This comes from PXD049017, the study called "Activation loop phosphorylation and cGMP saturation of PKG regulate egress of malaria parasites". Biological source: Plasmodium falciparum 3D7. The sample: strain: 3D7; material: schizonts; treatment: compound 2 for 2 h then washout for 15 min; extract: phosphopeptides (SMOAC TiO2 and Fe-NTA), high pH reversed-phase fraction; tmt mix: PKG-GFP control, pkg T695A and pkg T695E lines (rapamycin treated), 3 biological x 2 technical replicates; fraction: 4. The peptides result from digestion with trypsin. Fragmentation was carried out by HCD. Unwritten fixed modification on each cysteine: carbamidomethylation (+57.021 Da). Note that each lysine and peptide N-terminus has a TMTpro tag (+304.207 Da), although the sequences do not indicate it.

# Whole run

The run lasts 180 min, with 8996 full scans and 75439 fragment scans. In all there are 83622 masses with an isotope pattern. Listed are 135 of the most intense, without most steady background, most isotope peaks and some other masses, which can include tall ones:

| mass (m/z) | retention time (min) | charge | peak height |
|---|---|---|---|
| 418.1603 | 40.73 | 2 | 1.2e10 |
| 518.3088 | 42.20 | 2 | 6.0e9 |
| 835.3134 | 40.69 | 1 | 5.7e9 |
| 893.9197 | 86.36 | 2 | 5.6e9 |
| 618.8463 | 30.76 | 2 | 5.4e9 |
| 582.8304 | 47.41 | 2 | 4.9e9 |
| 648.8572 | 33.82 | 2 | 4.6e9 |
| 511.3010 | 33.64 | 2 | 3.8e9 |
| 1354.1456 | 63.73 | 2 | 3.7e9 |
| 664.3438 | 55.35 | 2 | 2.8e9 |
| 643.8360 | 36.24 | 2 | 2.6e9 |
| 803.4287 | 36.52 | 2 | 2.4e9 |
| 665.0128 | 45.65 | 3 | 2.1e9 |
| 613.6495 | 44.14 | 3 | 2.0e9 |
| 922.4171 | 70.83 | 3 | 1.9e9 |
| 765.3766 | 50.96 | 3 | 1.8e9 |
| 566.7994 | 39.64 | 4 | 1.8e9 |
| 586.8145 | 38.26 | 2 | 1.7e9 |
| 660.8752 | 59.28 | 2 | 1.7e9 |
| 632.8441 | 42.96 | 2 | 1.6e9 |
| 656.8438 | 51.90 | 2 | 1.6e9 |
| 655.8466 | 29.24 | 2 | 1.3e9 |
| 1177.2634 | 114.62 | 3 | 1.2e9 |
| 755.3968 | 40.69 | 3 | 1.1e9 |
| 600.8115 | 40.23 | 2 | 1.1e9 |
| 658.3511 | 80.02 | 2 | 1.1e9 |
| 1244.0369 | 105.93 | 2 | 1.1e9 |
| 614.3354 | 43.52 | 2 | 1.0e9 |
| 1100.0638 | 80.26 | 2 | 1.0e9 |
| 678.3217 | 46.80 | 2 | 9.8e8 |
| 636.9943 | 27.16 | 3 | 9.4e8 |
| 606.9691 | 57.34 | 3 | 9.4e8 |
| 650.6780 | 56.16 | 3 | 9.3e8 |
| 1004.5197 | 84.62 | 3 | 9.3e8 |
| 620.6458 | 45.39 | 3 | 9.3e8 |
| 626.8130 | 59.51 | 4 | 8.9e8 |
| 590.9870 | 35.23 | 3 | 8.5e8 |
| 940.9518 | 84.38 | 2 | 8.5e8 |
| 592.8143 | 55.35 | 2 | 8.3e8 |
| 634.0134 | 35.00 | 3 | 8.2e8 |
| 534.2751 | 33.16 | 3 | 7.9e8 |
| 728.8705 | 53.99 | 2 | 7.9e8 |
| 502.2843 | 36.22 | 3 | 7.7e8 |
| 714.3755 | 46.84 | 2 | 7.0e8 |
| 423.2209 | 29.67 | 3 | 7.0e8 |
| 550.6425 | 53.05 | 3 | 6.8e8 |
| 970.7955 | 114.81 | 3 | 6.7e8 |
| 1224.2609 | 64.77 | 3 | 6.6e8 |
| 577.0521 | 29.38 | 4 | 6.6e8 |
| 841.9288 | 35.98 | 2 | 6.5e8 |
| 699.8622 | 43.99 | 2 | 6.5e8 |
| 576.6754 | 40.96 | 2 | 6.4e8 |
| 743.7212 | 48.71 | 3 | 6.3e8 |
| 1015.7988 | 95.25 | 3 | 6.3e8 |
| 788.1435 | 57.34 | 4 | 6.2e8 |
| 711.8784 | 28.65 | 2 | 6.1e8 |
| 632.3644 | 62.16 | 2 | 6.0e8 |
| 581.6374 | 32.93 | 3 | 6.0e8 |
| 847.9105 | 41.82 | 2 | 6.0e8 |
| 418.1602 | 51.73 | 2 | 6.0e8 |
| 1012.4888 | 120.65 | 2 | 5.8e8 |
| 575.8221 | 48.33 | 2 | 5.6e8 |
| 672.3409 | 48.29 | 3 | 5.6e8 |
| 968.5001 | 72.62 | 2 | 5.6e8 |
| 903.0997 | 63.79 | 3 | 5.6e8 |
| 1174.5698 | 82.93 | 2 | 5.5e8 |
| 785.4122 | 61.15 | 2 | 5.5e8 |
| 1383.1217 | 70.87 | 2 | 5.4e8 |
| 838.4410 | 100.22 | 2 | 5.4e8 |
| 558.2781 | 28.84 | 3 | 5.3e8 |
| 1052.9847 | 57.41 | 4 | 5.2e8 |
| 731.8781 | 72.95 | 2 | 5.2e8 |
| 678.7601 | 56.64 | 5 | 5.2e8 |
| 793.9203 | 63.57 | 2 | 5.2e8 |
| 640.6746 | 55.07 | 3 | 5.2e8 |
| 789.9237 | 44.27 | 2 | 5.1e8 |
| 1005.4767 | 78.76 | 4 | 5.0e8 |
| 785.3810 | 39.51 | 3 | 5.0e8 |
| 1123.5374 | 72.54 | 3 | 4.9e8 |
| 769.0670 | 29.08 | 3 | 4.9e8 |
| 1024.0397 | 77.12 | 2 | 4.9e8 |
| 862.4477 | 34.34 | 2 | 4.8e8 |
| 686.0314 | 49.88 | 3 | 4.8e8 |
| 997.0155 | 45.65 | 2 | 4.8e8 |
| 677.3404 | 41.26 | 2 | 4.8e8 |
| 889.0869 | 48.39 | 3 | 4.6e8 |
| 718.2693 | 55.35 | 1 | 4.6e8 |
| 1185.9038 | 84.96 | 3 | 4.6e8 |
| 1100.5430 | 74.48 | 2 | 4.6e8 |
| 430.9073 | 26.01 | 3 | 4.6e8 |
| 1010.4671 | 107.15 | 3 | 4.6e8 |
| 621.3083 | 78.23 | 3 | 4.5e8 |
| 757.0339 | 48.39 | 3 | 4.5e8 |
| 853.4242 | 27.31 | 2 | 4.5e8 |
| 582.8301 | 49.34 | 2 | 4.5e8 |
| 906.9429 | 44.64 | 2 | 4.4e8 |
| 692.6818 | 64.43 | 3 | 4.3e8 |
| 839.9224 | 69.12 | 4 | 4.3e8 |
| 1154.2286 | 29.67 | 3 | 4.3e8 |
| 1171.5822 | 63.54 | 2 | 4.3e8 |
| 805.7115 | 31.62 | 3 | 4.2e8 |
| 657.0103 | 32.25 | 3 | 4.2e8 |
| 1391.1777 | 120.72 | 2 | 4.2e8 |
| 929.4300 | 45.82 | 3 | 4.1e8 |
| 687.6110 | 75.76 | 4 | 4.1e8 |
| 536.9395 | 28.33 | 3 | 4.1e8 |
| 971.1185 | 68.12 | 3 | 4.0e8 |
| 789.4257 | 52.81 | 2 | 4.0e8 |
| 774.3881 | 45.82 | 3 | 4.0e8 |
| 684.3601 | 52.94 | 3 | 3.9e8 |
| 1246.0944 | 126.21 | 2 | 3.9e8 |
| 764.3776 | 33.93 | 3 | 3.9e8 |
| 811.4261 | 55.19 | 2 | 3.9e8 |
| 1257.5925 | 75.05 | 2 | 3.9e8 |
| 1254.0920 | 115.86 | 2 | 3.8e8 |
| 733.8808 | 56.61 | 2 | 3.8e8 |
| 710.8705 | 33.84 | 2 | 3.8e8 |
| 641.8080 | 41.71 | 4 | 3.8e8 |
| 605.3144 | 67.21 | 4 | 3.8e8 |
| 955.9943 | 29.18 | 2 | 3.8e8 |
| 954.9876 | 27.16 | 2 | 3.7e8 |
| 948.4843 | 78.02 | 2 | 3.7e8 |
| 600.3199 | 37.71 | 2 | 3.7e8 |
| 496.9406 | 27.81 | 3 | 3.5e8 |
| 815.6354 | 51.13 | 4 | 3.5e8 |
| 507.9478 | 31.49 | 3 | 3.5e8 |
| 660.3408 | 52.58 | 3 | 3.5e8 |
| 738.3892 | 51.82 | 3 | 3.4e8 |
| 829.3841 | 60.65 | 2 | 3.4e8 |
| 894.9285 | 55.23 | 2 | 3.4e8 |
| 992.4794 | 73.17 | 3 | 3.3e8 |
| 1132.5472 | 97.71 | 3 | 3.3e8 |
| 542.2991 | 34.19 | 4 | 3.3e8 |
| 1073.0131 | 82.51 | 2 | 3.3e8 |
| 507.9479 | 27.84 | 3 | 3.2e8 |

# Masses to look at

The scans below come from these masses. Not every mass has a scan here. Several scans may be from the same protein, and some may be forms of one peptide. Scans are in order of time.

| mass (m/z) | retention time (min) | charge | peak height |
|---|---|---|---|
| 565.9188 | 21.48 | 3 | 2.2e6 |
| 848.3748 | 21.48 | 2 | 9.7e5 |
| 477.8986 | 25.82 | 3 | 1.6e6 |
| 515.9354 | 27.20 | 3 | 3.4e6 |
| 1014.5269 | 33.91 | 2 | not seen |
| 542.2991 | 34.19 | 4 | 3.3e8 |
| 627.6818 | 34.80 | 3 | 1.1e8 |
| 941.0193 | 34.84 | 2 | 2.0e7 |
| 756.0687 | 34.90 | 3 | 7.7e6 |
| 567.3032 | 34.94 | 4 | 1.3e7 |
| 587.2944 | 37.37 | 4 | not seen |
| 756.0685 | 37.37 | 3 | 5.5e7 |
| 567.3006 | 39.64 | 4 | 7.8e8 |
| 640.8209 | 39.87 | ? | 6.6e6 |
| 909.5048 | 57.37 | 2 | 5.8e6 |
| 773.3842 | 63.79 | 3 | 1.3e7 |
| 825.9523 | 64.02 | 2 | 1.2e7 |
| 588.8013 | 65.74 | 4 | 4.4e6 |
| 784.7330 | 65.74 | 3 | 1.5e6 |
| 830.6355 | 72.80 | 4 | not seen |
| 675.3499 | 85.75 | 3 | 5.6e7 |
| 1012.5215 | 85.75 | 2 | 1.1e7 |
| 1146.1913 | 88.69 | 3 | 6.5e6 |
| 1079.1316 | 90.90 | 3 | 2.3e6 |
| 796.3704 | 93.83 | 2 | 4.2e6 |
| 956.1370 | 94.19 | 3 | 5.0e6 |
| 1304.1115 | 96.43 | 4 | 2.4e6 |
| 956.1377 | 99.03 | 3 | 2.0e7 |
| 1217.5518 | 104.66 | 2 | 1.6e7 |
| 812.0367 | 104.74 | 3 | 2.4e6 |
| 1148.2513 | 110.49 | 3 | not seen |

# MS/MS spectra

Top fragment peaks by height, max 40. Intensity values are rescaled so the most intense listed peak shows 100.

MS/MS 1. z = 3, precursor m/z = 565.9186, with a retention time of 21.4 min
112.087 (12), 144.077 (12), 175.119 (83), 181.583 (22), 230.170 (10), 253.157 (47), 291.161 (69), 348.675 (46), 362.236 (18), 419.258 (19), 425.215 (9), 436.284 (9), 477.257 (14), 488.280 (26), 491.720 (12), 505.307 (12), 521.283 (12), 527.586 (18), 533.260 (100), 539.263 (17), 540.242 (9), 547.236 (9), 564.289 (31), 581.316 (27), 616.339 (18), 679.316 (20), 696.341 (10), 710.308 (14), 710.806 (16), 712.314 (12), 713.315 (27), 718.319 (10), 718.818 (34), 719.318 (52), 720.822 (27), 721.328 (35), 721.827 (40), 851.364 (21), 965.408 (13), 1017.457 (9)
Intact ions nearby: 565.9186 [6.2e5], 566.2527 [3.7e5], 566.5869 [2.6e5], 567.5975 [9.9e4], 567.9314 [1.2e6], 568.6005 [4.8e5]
Interpreted peaks:
ion	m/z
y1	175.12
y4	581.32
y4(2+)	291.16
y5	696.34
y5(2+)	348.68
y8(2+)	491.72
b1	362.24
b2	419.26
y3-17	477.26
y4-17	564.29
y5-17	679.32
y7-17	851.36
y8-17	965.41
y9-17(2+)	547.24
b3-98	488.28
b4-98	616.34
b8-98	1017.46
prec-98(3+)	533.26
R-17 immonium	112.09
First choice: GGS[Phospho]QNGDDSYRR
P(correct): 99%
Next best: -

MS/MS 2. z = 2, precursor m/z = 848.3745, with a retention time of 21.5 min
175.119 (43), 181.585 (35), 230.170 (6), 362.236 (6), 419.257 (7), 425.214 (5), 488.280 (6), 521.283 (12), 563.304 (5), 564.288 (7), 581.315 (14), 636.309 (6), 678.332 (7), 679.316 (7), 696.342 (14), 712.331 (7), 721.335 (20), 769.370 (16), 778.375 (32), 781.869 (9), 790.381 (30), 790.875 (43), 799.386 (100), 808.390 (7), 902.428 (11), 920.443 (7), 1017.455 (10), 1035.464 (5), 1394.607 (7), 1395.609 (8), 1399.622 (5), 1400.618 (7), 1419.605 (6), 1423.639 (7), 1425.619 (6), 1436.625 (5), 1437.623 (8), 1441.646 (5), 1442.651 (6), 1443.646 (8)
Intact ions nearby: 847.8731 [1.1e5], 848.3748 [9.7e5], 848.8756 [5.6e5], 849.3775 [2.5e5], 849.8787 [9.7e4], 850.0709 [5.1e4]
Same neutral mass as scan 1, at another charge and at about the same time. Recurring here: that scan's b1, b2, y1, y4 and y5.
Interpreted peaks:
ion	m/z
y1	175.12
y4	581.32
y5	696.34
b1	362.24
b2	419.26
y4-18	563.30
y4-17	564.29
y5-18	678.33
y5-17	679.32
b3-98	488.28
b7-98	902.43
b8-98	1017.46
b11-98	1423.64
b11-98(2+)	712.33
prec-98(2+)	799.39
First choice: GGS[Phospho]QNGDDSYRR
P(correct): 99%
Next best: -

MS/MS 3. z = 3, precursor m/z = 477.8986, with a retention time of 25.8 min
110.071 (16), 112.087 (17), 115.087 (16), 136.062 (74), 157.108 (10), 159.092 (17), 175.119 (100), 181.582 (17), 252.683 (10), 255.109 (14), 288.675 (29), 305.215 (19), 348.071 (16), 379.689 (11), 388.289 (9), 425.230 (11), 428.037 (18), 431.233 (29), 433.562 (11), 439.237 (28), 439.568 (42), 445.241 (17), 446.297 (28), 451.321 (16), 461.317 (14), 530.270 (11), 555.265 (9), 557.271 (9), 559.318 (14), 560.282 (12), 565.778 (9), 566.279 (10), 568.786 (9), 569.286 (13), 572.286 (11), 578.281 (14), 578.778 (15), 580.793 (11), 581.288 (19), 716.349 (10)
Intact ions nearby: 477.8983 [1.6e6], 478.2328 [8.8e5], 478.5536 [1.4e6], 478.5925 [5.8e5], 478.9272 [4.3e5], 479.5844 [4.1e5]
Interpreted peaks:
ion	m/z
y1	175.12
b1	461.32
b2(2+)	288.68
y1-18	157.11
y5-98	572.29
y6-98(2+)	379.69
b2-17	559.32
prec-98(3+)	445.24
prec(2+)	716.35
R-17 immonium	112.09
W immonium	159.09
tag ion	305.22
First choice: RDWS[Phospho]GRDR
P(correct): 99%
Next best: -

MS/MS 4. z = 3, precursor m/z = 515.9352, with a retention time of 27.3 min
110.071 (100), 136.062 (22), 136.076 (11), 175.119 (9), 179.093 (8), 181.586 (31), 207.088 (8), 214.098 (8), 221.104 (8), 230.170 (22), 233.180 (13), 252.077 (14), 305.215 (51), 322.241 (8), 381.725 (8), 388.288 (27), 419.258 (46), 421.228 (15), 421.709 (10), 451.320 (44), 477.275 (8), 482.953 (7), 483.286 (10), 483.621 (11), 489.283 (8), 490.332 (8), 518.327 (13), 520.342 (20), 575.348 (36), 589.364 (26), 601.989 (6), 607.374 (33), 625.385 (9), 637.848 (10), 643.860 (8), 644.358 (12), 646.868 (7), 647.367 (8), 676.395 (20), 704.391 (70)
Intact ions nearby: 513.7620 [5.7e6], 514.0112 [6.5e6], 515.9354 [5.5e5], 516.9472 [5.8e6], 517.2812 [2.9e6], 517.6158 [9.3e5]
Interpreted peaks:
ion	m/z
y1	451.32
y4(2+)	421.71
b1	419.26
b2	518.33
b3	575.35
b4	704.39
b5(2+)	421.23
y2-98	520.34
y3-98	607.37
a2	490.33
a4	676.40
H immonium	110.07
tag ion	305.22
First choice: NVGEHSS[Phospho]K
P(correct): 95%
Next best: -

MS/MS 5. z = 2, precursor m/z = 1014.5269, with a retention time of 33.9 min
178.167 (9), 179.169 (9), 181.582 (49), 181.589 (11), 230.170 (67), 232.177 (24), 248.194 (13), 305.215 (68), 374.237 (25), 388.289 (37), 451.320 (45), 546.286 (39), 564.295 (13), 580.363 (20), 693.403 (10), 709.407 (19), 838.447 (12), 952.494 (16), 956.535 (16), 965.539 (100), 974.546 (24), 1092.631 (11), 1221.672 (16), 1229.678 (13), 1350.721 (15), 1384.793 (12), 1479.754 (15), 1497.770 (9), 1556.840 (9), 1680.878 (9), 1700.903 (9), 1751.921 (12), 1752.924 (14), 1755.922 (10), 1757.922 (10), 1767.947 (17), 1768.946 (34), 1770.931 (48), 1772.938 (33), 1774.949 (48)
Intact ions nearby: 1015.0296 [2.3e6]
Interpreted peaks:
ion	m/z
y1	451.32
y2	580.36
y3	709.41
y4	838.45
y5	952.49
y6	1384.79
y8	1556.84
b3-98	546.29
b5-98	1092.63
b6-98	1221.67
b7-98	1350.72
b8-98	1479.75
prec-98(2+)	965.54
tag ion	305.22
First choice: S[Phospho]GDKNEEEK
P(correct): 99%
Next best: -

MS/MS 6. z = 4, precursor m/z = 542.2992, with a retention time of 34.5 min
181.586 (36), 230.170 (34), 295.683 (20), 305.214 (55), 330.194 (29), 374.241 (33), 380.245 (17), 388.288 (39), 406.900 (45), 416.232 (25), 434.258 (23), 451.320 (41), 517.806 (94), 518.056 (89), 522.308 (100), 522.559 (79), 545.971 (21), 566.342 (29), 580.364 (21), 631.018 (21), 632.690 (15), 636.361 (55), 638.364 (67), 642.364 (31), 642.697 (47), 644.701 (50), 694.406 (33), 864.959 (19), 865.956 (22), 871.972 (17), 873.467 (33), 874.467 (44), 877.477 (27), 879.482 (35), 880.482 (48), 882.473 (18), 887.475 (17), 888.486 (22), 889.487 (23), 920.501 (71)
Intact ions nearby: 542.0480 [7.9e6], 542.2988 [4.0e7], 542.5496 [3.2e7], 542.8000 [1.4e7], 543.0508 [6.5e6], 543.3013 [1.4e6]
Interpreted peaks:
ion	m/z
y1	451.32
y2	580.36
y3	694.41
y5	920.50
b1	434.26
b2(2+)	295.68
b5(3+)	416.23
b3-98(2+)	330.19
prec-98(4+)	517.81
tag ion	305.21
prec-98(4+) M+1	518.06
First choice: ERS[Phospho]GKPENEK
P(correct): 99%
Next best: -

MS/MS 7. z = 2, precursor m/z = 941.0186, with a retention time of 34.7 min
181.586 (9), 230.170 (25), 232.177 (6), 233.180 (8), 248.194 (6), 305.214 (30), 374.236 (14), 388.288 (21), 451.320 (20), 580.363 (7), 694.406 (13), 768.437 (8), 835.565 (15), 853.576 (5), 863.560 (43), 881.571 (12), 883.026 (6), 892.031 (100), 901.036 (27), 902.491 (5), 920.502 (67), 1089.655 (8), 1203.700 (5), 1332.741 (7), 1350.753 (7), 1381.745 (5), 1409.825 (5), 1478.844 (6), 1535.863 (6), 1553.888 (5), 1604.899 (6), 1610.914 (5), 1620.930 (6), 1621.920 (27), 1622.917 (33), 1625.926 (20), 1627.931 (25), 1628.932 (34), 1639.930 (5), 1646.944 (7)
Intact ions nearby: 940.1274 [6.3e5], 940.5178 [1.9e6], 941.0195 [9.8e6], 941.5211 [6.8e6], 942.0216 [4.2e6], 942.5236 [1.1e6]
Compared with scan 6, this peptide measures about 285.15 Da lighter. The peaks in common include scan 6's y1, y2, y3 and y5.
Interpreted peaks:
ion	m/z
y1	451.32
y2	580.36
y3	694.41
y5	920.50
y7	1409.83
y5-18	902.49
b3-98	863.56
b5-98	1089.66
b6-98	1203.70
b7-98	1332.74
prec-98(2+)	892.03
tag ion	305.21
First choice: S[Phospho]GKPENEK
P(correct): 99%
Next best: -

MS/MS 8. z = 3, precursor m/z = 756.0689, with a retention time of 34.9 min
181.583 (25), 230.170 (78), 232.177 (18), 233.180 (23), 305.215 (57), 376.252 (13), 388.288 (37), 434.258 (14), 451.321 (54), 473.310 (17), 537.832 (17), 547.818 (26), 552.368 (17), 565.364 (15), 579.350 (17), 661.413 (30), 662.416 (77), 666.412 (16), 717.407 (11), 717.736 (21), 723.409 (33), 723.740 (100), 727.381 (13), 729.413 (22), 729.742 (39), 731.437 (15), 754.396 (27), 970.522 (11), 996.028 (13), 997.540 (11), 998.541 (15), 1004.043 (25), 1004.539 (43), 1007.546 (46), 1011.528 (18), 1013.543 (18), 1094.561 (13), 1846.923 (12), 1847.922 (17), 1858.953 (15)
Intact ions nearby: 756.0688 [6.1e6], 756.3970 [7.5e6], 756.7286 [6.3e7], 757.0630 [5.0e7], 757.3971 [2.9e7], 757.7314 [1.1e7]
Interpreted peaks:
ion	m/z
y1	451.32
y2	552.37
y3	666.41
y6	1011.53
b1	376.25
b3(2+)	473.31
b4(2+)	537.83
y7-98	1094.56
b5-98(2+)	579.35
prec-98(3+)	723.41
tag ion	305.22
First choice: AKHET[Phospho]SEENTK
P(correct): 98%
Next best: -

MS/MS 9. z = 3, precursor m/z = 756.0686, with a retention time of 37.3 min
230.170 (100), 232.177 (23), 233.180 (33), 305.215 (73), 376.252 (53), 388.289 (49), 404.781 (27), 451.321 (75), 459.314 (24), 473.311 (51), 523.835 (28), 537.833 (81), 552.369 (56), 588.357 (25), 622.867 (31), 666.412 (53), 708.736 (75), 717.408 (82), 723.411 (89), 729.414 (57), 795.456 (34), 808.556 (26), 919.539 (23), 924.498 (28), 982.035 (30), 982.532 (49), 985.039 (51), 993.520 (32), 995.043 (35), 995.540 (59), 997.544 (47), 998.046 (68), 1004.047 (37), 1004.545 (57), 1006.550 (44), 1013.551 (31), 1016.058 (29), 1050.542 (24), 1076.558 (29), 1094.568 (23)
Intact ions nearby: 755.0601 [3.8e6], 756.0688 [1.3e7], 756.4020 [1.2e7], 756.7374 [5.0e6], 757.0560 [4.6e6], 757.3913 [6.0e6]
The same precursor as scan 8, but 2 min later. A modification may sit on another residue here, which would move the fragments between the two sites. The peaks in common include scan 8's b1, b3(2+), b4(2+), y1, y2 and y3.
Interpreted peaks:
ion	m/z
y1	451.32
y2	552.37
y3	666.41
y4	795.46
y5	924.50
b1	376.25
b2	808.56
b2(2+)	404.78
b3(2+)	473.31
b4(2+)	537.83
b5(2+)	588.36
y6-98	993.52
y7-98	1094.57
b6-98(2+)	622.87
prec-98(3+)	723.41
tag ion	305.22
First choice: AKHETS[Phospho]EENTK
P(correct): 98%
Next best: -

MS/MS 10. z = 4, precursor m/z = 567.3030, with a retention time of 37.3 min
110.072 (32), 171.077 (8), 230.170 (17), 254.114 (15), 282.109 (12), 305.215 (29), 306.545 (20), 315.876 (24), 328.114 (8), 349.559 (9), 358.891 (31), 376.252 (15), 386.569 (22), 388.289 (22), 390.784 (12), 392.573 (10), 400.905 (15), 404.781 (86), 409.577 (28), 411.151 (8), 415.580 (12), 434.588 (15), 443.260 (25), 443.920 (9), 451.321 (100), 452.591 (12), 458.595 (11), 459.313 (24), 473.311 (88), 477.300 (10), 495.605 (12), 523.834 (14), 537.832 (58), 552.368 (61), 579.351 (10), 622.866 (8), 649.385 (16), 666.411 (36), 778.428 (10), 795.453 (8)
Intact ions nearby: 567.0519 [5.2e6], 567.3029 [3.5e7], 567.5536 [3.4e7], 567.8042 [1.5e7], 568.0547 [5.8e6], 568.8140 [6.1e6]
Same neutral mass as scan 9, in a different charge state and at about the same time. A modification may sit on another residue here, which would move the fragments between the two sites. The peaks in common include that scan's b1, b2(2+), b3(2+), b4(2+), y1, y2, y3 and y4.
Interpreted peaks:
ion	m/z
y1	451.32
y2	552.37
y3	666.41
y4	795.45
b1	376.25
b2(2+)	404.78
b3(2+)	473.31
b3(3+)	315.88
b4(2+)	537.83
b4(3+)	358.89
y3-17	649.39
y4-17	778.43
b5-98(2+)	579.35
b6-98(2+)	622.87
H immonium	110.07
tag ion	305.22
First choice: AKHET[Phospho]SEENTK
P(correct): 85%
Next best: AKHETS[Phospho]EENTK (prob. 10%)
Positional isomers that this scan does not fully resolve.

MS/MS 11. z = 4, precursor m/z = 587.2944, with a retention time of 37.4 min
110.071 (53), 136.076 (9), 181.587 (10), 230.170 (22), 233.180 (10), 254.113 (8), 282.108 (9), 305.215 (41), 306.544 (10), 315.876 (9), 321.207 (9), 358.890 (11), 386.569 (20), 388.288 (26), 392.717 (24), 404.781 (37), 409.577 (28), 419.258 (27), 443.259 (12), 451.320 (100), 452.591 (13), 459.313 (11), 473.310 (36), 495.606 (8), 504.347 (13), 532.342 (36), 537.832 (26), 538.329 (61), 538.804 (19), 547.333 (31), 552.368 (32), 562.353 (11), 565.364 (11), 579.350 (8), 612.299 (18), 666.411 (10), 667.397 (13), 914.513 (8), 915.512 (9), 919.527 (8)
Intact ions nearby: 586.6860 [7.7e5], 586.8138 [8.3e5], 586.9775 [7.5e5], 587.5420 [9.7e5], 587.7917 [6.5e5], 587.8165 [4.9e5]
Against scan 8, the neutral mass is about 79.96 Da heavier. Shared peaks include that scan's b3(2+), b4(2+), y1, y2 and y3.
Interpreted peaks:
ion	m/z
y1	451.32
y2	552.37
y3	666.41
b2(2+)	404.78
b3(2+)	473.31
b3(3+)	315.88
b4(2+)	537.83
b4(3+)	358.89
b5-98(2+)	579.35
H immonium	110.07
tag ion	305.22
First choice: AKHET[Phospho]S[Phospho]EENTK
P(correct): 99%
Next best: -

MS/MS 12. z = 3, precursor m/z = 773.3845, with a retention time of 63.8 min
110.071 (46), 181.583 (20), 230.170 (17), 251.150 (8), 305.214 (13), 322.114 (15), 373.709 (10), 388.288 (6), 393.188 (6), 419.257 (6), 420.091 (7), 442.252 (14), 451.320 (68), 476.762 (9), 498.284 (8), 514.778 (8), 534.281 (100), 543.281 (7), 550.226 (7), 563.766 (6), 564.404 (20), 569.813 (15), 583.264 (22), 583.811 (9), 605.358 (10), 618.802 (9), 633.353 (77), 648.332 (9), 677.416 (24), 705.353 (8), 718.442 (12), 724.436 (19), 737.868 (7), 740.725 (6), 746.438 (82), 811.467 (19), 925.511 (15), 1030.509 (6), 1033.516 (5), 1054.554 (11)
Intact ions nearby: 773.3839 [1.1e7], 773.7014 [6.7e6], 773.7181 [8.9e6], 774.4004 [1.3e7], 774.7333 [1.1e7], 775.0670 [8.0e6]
Interpreted peaks:
ion	m/z
y1	451.32
y2	564.40
y3	724.44
y4	811.47
y5	925.51
y6	1054.55
b1	419.26
b2	534.28
b3	633.35
b4	746.44
b5(2+)	442.25
b7(2+)	583.26
y10-98(2+)	737.87
b6-98(2+)	476.76
b8-98(2+)	583.81
b9-98(2+)	648.33
b10-98(2+)	705.35
a3	605.36
a4	718.44
prec-98(3+)	740.73
internal-IH	251.15
internal-HS[Phospho]D	420.09
H immonium	110.07
tag ion	305.21
First choice: NDVIHS[Phospho]DVENSCIK
P(correct): 99%
Next best: -

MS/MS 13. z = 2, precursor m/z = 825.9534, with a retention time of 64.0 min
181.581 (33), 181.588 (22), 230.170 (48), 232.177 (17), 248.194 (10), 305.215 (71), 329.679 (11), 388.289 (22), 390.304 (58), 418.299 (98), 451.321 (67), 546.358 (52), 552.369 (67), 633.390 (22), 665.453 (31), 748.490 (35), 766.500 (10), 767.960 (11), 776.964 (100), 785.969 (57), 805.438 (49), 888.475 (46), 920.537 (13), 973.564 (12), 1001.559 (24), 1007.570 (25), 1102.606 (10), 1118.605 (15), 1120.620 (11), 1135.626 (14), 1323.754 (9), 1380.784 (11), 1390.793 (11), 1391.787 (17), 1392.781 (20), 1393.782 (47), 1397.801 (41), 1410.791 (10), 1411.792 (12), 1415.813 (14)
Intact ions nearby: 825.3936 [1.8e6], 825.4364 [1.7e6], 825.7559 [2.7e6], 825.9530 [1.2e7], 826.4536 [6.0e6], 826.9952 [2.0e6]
Interpreted peaks:
ion	m/z
y1	451.32
y2	552.37
y3	665.45
b1	418.30
b2	546.36
b3	633.39
b5	805.44
y4-98	748.49
y6-98	920.54
y7-98	1007.57
y8-98	1135.63
b6-98	888.48
b7-98	1001.56
b8-98	1102.61
a1	390.30
prec-98(2+)	776.96
tag ion	305.22
First choice: IQSGDT[Phospho]ITK
P(correct): 99%
Next best: -

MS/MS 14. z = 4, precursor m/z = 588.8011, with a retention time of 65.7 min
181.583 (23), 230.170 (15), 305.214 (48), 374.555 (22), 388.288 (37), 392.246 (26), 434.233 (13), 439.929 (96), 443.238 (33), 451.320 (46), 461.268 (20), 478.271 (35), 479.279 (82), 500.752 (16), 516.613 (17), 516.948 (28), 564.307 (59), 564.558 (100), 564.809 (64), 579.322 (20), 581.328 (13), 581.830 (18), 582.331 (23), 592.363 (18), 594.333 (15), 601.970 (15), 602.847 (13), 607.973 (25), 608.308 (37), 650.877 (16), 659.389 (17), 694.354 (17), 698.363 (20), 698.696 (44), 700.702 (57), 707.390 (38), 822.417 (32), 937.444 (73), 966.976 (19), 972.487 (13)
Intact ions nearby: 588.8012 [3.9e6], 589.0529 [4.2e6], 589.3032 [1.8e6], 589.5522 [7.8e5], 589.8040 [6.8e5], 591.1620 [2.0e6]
Interpreted peaks:
ion	m/z
y1	451.32
y6(3+)	374.56
b1	392.25
b2	479.28
b3	592.36
b4	707.39
b5	822.42
b6	937.44
y7-98(2+)	602.85
y8-98(2+)	659.39
b2-18	461.27
prec-98(4+)	564.31
tag ion	305.21
prec-98(4+) M+1	564.56
prec-98(4+) M+2	564.81
First choice: SSIDDDLT[Phospho]WRRGDK
P(correct): 99%
Next best: -

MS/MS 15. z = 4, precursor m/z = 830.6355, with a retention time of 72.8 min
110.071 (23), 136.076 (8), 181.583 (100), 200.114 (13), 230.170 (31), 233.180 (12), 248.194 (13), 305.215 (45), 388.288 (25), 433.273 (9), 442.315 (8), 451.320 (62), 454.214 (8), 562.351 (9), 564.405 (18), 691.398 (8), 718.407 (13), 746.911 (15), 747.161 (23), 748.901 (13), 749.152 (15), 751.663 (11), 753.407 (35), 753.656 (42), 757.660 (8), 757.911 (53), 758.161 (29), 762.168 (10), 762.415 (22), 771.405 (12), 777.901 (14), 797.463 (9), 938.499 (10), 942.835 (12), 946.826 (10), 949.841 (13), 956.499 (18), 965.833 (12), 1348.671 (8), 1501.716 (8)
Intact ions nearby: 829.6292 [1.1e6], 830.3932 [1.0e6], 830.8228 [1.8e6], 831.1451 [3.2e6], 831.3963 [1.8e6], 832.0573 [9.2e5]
Interpreted peaks: none
First choice: unassigned

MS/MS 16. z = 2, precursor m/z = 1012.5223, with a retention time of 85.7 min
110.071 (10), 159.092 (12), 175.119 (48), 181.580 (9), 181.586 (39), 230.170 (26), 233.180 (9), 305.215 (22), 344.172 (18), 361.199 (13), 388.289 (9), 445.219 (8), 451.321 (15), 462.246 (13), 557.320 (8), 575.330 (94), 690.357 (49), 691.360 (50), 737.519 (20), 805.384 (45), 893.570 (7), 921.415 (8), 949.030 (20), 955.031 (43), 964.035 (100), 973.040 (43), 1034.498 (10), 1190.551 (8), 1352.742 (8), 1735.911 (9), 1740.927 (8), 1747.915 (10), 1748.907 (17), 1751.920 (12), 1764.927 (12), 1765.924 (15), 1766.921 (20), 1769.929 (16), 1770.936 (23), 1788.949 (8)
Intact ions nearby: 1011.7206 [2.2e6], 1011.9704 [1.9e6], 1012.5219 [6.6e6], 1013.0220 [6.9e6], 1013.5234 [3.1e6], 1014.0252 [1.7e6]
Interpreted peaks:
ion	m/z
y1	175.12
y2	361.20
y3	462.25
y4	575.33
y5	690.36
y6	805.38
b1	737.52
y2-17	344.17
y3-17	445.22
y4-18	557.32
b3-98	893.57
W immonium	159.09
tag ion	305.22
First choice: KSS[Phospho]IDDDLTWR
P(correct): 55%
Next best: KS[Phospho]SIDDDLTWR (prob. 40%)
Positional isomers that this scan does not fully resolve.

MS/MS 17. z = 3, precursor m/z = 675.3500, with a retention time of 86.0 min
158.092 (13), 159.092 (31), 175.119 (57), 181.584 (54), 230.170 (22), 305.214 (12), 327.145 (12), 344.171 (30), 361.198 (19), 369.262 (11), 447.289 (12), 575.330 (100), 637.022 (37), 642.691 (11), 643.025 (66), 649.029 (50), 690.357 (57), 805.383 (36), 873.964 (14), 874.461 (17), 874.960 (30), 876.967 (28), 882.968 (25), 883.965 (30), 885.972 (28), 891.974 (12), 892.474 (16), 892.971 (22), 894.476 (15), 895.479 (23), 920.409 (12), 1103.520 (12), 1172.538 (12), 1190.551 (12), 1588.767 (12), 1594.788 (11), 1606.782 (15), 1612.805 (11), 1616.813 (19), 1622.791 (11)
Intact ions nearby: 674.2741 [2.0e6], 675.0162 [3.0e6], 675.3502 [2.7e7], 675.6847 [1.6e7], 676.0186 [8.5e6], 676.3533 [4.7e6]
Interpreted peaks:
ion	m/z
y1	175.12
y2	361.20
y4	575.33
y5	690.36
y6	805.38
y7	920.41
b1(2+)	369.26
y1-17	158.09
y2-17	344.17
b3-98(2+)	447.29
prec-98(3+)	642.69
W immonium	159.09
tag ion	305.21
First choice: KSS[Phospho]IDDDLTWR
P(correct): 60%
Next best: KS[Phospho]SIDDDLTWR (prob. 35%)
Positional isomers that this scan does not fully resolve.

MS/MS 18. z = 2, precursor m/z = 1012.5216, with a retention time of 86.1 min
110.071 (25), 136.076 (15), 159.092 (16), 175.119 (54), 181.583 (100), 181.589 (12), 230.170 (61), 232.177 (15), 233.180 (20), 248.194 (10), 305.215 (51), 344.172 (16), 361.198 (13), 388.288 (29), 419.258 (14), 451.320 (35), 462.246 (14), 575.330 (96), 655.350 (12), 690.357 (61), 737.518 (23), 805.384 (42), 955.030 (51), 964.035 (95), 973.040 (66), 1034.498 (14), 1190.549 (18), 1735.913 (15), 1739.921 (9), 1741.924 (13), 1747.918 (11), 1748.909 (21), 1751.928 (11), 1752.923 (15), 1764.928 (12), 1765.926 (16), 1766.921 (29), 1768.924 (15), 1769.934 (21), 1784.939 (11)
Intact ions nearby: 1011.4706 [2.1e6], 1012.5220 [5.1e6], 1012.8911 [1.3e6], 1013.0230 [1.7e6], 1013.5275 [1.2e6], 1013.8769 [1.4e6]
Interpreted peaks:
ion	m/z
y1	175.12
y2	361.20
y3	462.25
y4	575.33
y5	690.36
y6	805.38
b1	737.52
y2-17	344.17
W immonium	159.09
tag ion	305.22
First choice: KS[Phospho]SIDDDLTWR
P(correct): 50%
Next best: KSS[Phospho]IDDDLTWR (prob. 45%)
Positional isomers that this scan does not fully resolve.

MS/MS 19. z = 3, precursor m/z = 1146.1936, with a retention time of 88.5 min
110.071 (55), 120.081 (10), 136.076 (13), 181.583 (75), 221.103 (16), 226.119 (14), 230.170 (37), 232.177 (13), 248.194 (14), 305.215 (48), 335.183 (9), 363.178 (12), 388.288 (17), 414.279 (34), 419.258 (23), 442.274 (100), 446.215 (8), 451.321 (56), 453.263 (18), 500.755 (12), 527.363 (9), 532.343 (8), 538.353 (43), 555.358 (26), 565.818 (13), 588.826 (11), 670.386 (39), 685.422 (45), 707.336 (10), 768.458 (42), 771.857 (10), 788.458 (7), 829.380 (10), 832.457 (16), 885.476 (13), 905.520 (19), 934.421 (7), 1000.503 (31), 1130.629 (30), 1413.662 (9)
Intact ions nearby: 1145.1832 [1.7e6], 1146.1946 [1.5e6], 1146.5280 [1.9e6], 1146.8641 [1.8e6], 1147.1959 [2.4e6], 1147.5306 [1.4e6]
Interpreted peaks:
ion	m/z
y1	451.32
y2	538.35
y3	685.42
y4	832.46
b1	442.27
b2	555.36
b3	670.39
b5	885.48
b6	1000.50
b6(2+)	500.76
y4-64	768.46
y5-64	905.52
y7-64	1130.63
a1	414.28
a2	527.36
internal-PQ	226.12
internal-PQH	363.18
H immonium	110.07
F immonium	120.08
tag ion	305.22
First choice: HIDTNDLS[Phospho]DDENLDNFPQHM[Oxidation]FSK
P(correct): 90%
Next best: -

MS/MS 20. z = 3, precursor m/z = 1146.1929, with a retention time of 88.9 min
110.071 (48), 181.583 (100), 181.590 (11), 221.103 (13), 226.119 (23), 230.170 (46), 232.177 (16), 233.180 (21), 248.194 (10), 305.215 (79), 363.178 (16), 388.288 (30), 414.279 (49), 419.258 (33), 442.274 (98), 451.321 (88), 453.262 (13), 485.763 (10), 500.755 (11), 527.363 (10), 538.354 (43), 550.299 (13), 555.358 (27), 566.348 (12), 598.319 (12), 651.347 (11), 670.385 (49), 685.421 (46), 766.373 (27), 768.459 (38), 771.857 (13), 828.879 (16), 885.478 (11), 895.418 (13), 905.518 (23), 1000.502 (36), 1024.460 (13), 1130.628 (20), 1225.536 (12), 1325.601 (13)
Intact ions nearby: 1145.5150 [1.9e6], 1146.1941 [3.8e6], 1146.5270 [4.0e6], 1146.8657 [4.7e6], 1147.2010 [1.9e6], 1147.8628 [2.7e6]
The same precursor as scan 19 and at about the same time. The peaks in common include scan 19's b2, b3, b5, b6, b6(2+), y1, y2 and y3.
Interpreted peaks:
ion	m/z
y1	451.32
y2	538.35
y3	685.42
b1	442.27
b2	555.36
b3	670.39
b5	885.48
b6	1000.50
b6(2+)	500.76
y4-64	768.46
y5-64	905.52
y7-64	1130.63
b18-18(2+)	1225.54
a1	414.28
a2	527.36
internal-PQ	226.12
internal-PQH	363.18
H immonium	110.07
tag ion	305.22
First choice: HIDTNDLS[Phospho]DDENLDNFPQHM[Oxidation]FSK
P(correct): 90%
Next best: -

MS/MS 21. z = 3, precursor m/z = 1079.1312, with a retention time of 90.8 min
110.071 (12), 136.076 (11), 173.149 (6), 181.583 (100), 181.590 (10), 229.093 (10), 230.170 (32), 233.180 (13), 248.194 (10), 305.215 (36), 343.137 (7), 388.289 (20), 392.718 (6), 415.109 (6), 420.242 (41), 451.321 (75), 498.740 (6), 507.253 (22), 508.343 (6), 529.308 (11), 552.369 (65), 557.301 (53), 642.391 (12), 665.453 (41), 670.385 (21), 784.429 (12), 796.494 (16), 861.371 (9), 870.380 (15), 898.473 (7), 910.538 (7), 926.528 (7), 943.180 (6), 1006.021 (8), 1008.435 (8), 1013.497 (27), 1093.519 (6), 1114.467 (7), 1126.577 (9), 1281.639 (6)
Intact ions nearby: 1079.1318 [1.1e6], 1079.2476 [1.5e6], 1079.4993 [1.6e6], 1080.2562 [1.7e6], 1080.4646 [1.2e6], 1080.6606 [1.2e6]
Interpreted peaks:
ion	m/z
y1	451.32
y2	552.37
y3	665.45
y4	796.49
y5	910.54
b1	420.24
b2	557.30
b3	670.39
b4	784.43
b4(2+)	392.72
b5	898.47
b6	1013.50
b6(2+)	507.25
b7	1126.58
b6-17(2+)	498.74
a2	529.31
a3	642.39
internal-NN	229.09
internal-NNN	343.14
H immonium	110.07
Y immonium	136.08
tag ion	305.22
First choice: DHINNDLS[Phospho]EDS[Phospho]DDYNNNMLTK
P(correct): 55%
Next best: DHINNDLS[Phospho]EDSDDY[Phospho]NNNMLTK (prob. 25%); DHINNDLSEDS[Phospho]DDY[Phospho]NNNMLTK (prob. 20%)
Positional isomers that this scan does not fully resolve.

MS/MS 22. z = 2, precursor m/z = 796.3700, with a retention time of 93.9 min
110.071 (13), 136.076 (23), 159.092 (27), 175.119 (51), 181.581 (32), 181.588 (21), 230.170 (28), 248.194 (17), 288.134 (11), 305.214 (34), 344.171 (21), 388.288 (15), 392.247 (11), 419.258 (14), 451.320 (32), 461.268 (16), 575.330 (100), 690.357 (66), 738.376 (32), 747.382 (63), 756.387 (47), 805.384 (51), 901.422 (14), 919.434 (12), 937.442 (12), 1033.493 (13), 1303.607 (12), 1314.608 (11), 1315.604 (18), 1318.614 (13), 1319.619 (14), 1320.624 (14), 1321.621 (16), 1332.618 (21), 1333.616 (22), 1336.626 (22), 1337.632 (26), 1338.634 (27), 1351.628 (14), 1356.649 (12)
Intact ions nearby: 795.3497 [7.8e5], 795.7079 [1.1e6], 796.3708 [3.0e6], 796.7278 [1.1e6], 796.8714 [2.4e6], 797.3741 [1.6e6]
Interpreted peaks:
ion	m/z
y1	175.12
y4	575.33
y5	690.36
y6	805.38
y8	1033.49
b1	392.25
y2-17	344.17
b2-98	461.27
b6-98	919.43
prec-98(2+)	747.38
internal-TW	288.13
W immonium	159.09
tag ion	305.21
First choice: SS[Phospho]IDDDLTWR
P(correct): 98%
Next best: -

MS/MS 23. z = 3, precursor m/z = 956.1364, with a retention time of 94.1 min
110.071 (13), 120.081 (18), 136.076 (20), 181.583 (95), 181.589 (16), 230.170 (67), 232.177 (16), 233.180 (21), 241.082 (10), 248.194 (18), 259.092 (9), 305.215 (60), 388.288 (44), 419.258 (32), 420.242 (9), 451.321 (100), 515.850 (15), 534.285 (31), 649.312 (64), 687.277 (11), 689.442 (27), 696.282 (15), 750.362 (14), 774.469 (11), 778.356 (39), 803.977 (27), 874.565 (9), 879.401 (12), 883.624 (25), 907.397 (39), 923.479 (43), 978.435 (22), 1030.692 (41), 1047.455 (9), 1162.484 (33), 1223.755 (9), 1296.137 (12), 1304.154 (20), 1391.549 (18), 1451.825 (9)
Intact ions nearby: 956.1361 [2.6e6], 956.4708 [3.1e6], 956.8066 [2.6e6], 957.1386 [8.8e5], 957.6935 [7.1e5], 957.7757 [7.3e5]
Interpreted peaks:
ion	m/z
y1	451.32
y2	883.62
y3	1030.69
y3(2+)	515.85
y6(2+)	689.44
y9(2+)	803.98
b1	419.26
b2	534.29
b3	649.31
b4	778.36
b5	907.40
b6	978.44
b7-98	1047.46
b8-98	1162.48
b11-98	1391.55
a4	750.36
a5	879.40
prec-98(3+)	923.48
internal-EE-18	241.08
internal-EE	259.09
F immonium	120.08
tag ion	305.22
First choice: NDDEEAS[Phospho]DGGDFTVFKK
P(correct): 99%
Next best: -

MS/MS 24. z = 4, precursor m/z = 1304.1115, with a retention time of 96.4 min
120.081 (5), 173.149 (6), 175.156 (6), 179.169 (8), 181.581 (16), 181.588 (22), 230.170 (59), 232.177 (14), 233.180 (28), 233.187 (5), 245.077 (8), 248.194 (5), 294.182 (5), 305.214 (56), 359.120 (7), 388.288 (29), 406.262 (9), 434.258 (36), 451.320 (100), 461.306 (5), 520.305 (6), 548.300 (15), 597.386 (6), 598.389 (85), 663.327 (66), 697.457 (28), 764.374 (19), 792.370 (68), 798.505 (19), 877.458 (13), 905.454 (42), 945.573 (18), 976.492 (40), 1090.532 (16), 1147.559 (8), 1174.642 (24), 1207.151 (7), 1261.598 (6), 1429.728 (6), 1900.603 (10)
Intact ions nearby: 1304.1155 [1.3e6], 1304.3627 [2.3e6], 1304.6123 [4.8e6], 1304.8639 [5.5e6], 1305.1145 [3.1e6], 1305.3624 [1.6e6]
Interpreted peaks:
ion	m/z
y1	451.32
y2	598.39
y3	697.46
y4	798.51
y5	945.57
y8	1174.64
b1	434.26
b2	548.30
b3	663.33
b4	792.37
b5	905.45
b6	976.49
b7	1090.53
b8	1147.56
b9	1261.60
y11-98	1429.73
a1	406.26
a2	520.31
a4	764.37
a5	877.46
internal-DE	245.08
internal-NDE	359.12
F immonium	120.08
tag ion	305.21
First choice: ENDELANGNEENENDEVKKNDDEEAS[Phospho]DGGDFTVFK
P(correct): 90%
Next best: -

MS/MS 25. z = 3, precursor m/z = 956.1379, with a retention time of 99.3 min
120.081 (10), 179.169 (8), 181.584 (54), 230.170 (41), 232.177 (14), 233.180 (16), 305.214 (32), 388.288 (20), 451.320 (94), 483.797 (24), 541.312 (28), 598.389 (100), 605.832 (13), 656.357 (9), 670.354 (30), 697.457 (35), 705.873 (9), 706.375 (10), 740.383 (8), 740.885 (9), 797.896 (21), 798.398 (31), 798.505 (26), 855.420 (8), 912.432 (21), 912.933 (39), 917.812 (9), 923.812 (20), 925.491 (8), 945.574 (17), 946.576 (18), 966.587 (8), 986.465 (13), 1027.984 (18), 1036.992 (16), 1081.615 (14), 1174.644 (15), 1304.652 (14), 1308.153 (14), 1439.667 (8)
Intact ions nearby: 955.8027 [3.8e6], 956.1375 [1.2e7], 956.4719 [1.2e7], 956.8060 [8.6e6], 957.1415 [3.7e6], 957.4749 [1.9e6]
Relative to scan 24, the neutral mass is about 2347.03 Da lighter. Shared peaks include scan 24's y1, y2, y3, y4, y5 and y8.
Interpreted peaks:
ion	m/z
y1	451.32
y2	598.39
y3	697.46
y4	798.51
y5	945.57
y8	1174.64
b3	966.59
b3(2+)	483.80
b4	1081.62
b4(2+)	541.31
b5(2+)	605.83
b6(2+)	670.35
b7(2+)	705.87
b8-98(2+)	740.38
b9-98(2+)	797.90
b12-98(2+)	912.43
F immonium	120.08
tag ion	305.21
b7(2+) M+1	706.38
b8-98(2+) M+1	740.89
b9-98(2+) M+1	798.40
b12-98(2+) M+1	912.93
y5 M+1	946.58
First choice: KNDDEEAS[Phospho]DGGDFTVFK
P(correct): 99%
Next best: -

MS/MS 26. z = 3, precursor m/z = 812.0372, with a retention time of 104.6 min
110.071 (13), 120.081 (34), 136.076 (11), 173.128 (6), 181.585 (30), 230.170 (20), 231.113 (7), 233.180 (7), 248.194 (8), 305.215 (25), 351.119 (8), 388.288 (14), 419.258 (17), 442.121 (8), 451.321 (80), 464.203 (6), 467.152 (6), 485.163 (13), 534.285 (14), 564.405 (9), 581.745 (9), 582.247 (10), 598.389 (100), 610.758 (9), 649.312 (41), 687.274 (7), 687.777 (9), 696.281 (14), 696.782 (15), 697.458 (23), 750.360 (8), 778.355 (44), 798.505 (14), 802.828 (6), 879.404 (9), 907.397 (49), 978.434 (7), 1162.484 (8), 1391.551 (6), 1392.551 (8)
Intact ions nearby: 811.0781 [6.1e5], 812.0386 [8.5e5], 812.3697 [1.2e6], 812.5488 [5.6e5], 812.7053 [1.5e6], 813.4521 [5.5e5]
Against scan 23, this peptide measures about 432.30 Da lighter. Shared peaks include that scan's b1, b2, b3, b4, b5, b6 and y1. Moved by the same mass: that scan's y3 to 598.39 (y2 here).
Interpreted peaks:
ion	m/z
y1	451.32
y2	598.39
y3	697.46
y4	798.51
b1	419.26
b2	534.29
b3	649.31
b4	778.36
b5	907.40
b6	978.43
b8-98	1162.48
b11-98	1391.55
a4	750.36
a5	879.40
F immonium	120.08
tag ion	305.22
b11-98 M+1	1392.55
First choice: NDDEEAS[Phospho]DGGDFTVFK
P(correct): 99%
Next best: -

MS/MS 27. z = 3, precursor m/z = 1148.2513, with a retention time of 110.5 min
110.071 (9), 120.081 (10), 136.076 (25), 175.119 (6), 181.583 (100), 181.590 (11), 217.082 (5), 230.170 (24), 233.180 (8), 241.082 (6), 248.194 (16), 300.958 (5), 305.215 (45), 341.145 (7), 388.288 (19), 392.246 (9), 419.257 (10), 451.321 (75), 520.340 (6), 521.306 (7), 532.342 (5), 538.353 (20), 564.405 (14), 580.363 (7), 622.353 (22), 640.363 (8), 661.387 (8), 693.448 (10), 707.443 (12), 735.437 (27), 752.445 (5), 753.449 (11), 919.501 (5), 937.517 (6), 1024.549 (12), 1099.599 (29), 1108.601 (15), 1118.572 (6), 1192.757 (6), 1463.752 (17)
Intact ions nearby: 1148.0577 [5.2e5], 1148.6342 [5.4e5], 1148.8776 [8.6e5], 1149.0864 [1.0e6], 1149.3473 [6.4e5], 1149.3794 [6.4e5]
Interpreted peaks: none
First choice: no peptide assigned

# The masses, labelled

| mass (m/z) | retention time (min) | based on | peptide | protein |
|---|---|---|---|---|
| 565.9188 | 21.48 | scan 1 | GGS[Phospho]QNGDDSYRR | Eukaryotic translation initiation factor 3 subunit A (Q8I5S6) |
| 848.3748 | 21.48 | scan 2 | GGS[Phospho]QNGDDSYRR | Eukaryotic translation initiation factor 3 subunit A (Q8I5S6) |
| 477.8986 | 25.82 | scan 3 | RDWS[Phospho]GRDR | Eukaryotic translation initiation factor 3 subunit A (Q8I5S6) |
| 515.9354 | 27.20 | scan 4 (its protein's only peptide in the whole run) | NVGEHSS[Phospho]K | Uncharacterized protein (C0H4H5) (rests on one peptide) |
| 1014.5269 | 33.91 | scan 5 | S[Phospho]GDKNEEEK | Eukaryotic translation initiation factor 3 subunit A (Q8I5S6) |
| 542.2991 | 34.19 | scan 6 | ERS[Phospho]GKPENEK | Eukaryotic translation initiation factor 3 subunit A (Q8I5S6) |
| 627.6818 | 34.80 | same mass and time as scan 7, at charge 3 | S[Phospho]GKPENEK | Eukaryotic translation initiation factor 3 subunit A (Q8I5S6) |
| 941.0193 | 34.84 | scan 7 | S[Phospho]GKPENEK | Eukaryotic translation initiation factor 3 subunit A (Q8I5S6) |
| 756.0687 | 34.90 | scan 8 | AKHET[Phospho]SEENTK | Eukaryotic translation initiation factor 3 subunit A (Q8I5S6) |
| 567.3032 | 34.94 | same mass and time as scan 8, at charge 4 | AKHET[Phospho]SEENTK | Eukaryotic translation initiation factor 3 subunit A (Q8I5S6) |
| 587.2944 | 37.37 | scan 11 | AKHET[Phospho]S[Phospho]EENTK | Eukaryotic translation initiation factor 3 subunit A (Q8I5S6) |
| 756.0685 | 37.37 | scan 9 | AKHETS[Phospho]EENTK | Eukaryotic translation initiation factor 3 subunit A (Q8I5S6) |
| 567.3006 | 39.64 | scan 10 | AKHET[Phospho]SEENTK (site uncertain) | Eukaryotic translation initiation factor 3 subunit A (Q8I5S6) |
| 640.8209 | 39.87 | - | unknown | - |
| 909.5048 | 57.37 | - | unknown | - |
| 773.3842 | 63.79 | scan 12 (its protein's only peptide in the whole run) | NDVIHS[Phospho]DVENSCIK | Uncharacterized protein (O97236) (rests on one peptide) |
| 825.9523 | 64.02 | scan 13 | IQSGDT[Phospho]ITK | Eukaryotic translation initiation factor 3 subunit A (Q8I5S6) |
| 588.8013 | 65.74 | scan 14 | SSIDDDLT[Phospho]WRRGDK | Eukaryotic translation initiation factor 3 subunit A (Q8I5S6) |
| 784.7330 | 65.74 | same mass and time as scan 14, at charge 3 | SSIDDDLT[Phospho]WRRGDK | Eukaryotic translation initiation factor 3 subunit A (Q8I5S6) |
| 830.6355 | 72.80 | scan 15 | unknown | - |
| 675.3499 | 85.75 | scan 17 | KSS[Phospho]IDDDLTWR (site uncertain) | Eukaryotic translation initiation factor 3 subunit A (Q8I5S6) |
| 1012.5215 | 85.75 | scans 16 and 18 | KSS[Phospho]IDDDLTWR (site uncertain) | Eukaryotic translation initiation factor 3 subunit A (Q8I5S6) |
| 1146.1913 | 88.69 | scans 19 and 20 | HIDTNDLS[Phospho]DDENLDNFPQHM[Oxidation]FSK | DNA replication ATP-dependent helicase/nuclease DNA2, putative (Q8IIT6) |
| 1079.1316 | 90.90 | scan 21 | DHINNDLS[Phospho]EDS[Phospho]DDYNNNMLTK (site uncertain) | DNA replication ATP-dependent helicase/nuclease DNA2, putative (Q8IIT6) |
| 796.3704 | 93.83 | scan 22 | SS[Phospho]IDDDLTWR | Eukaryotic translation initiation factor 3 subunit A (Q8I5S6) |
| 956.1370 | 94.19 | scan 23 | NDDEEAS[Phospho]DGGDFTVFKK | Eukaryotic translation initiation factor 3 subunit A (Q8I5S6) |
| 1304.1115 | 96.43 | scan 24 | ENDELANGNEENENDEVKKNDDEEAS[Phospho]DGGDFTVFK | Eukaryotic translation initiation factor 3 subunit A (Q8I5S6) |
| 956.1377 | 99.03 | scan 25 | KNDDEEAS[Phospho]DGGDFTVFK | Eukaryotic translation initiation factor 3 subunit A (Q8I5S6) |
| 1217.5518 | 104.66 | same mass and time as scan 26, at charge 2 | NDDEEAS[Phospho]DGGDFTVFK | Eukaryotic translation initiation factor 3 subunit A (Q8I5S6) |
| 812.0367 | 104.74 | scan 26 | NDDEEAS[Phospho]DGGDFTVFK | Eukaryotic translation initiation factor 3 subunit A (Q8I5S6) |
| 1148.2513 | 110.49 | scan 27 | unknown | - |

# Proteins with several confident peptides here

- Scans 1, 2, 3, 5, 6, 7, 8, 9, 10, 11, 13, 14, 16, 17, 18, 22, 23, 24, 25 and 26: 14 peptides of Eukaryotic translation initiation factor 3 subunit A (PF3D7_1212700, Q8I5S6). These scans cover residues 285-293, 357-365, 1027-1053, 1072-1079, 1240-1249, 1280-1290 and 1330-1365 of its 1377 residues.
- Scans 19, 20 and 21: 2 peptides of DNA replication ATP-dependent helicase/nuclease DNA2, putative (PF3D7_1106700, Q8IIT6). These scans cover residues 77-99 and 825-845 of its 1024 residues.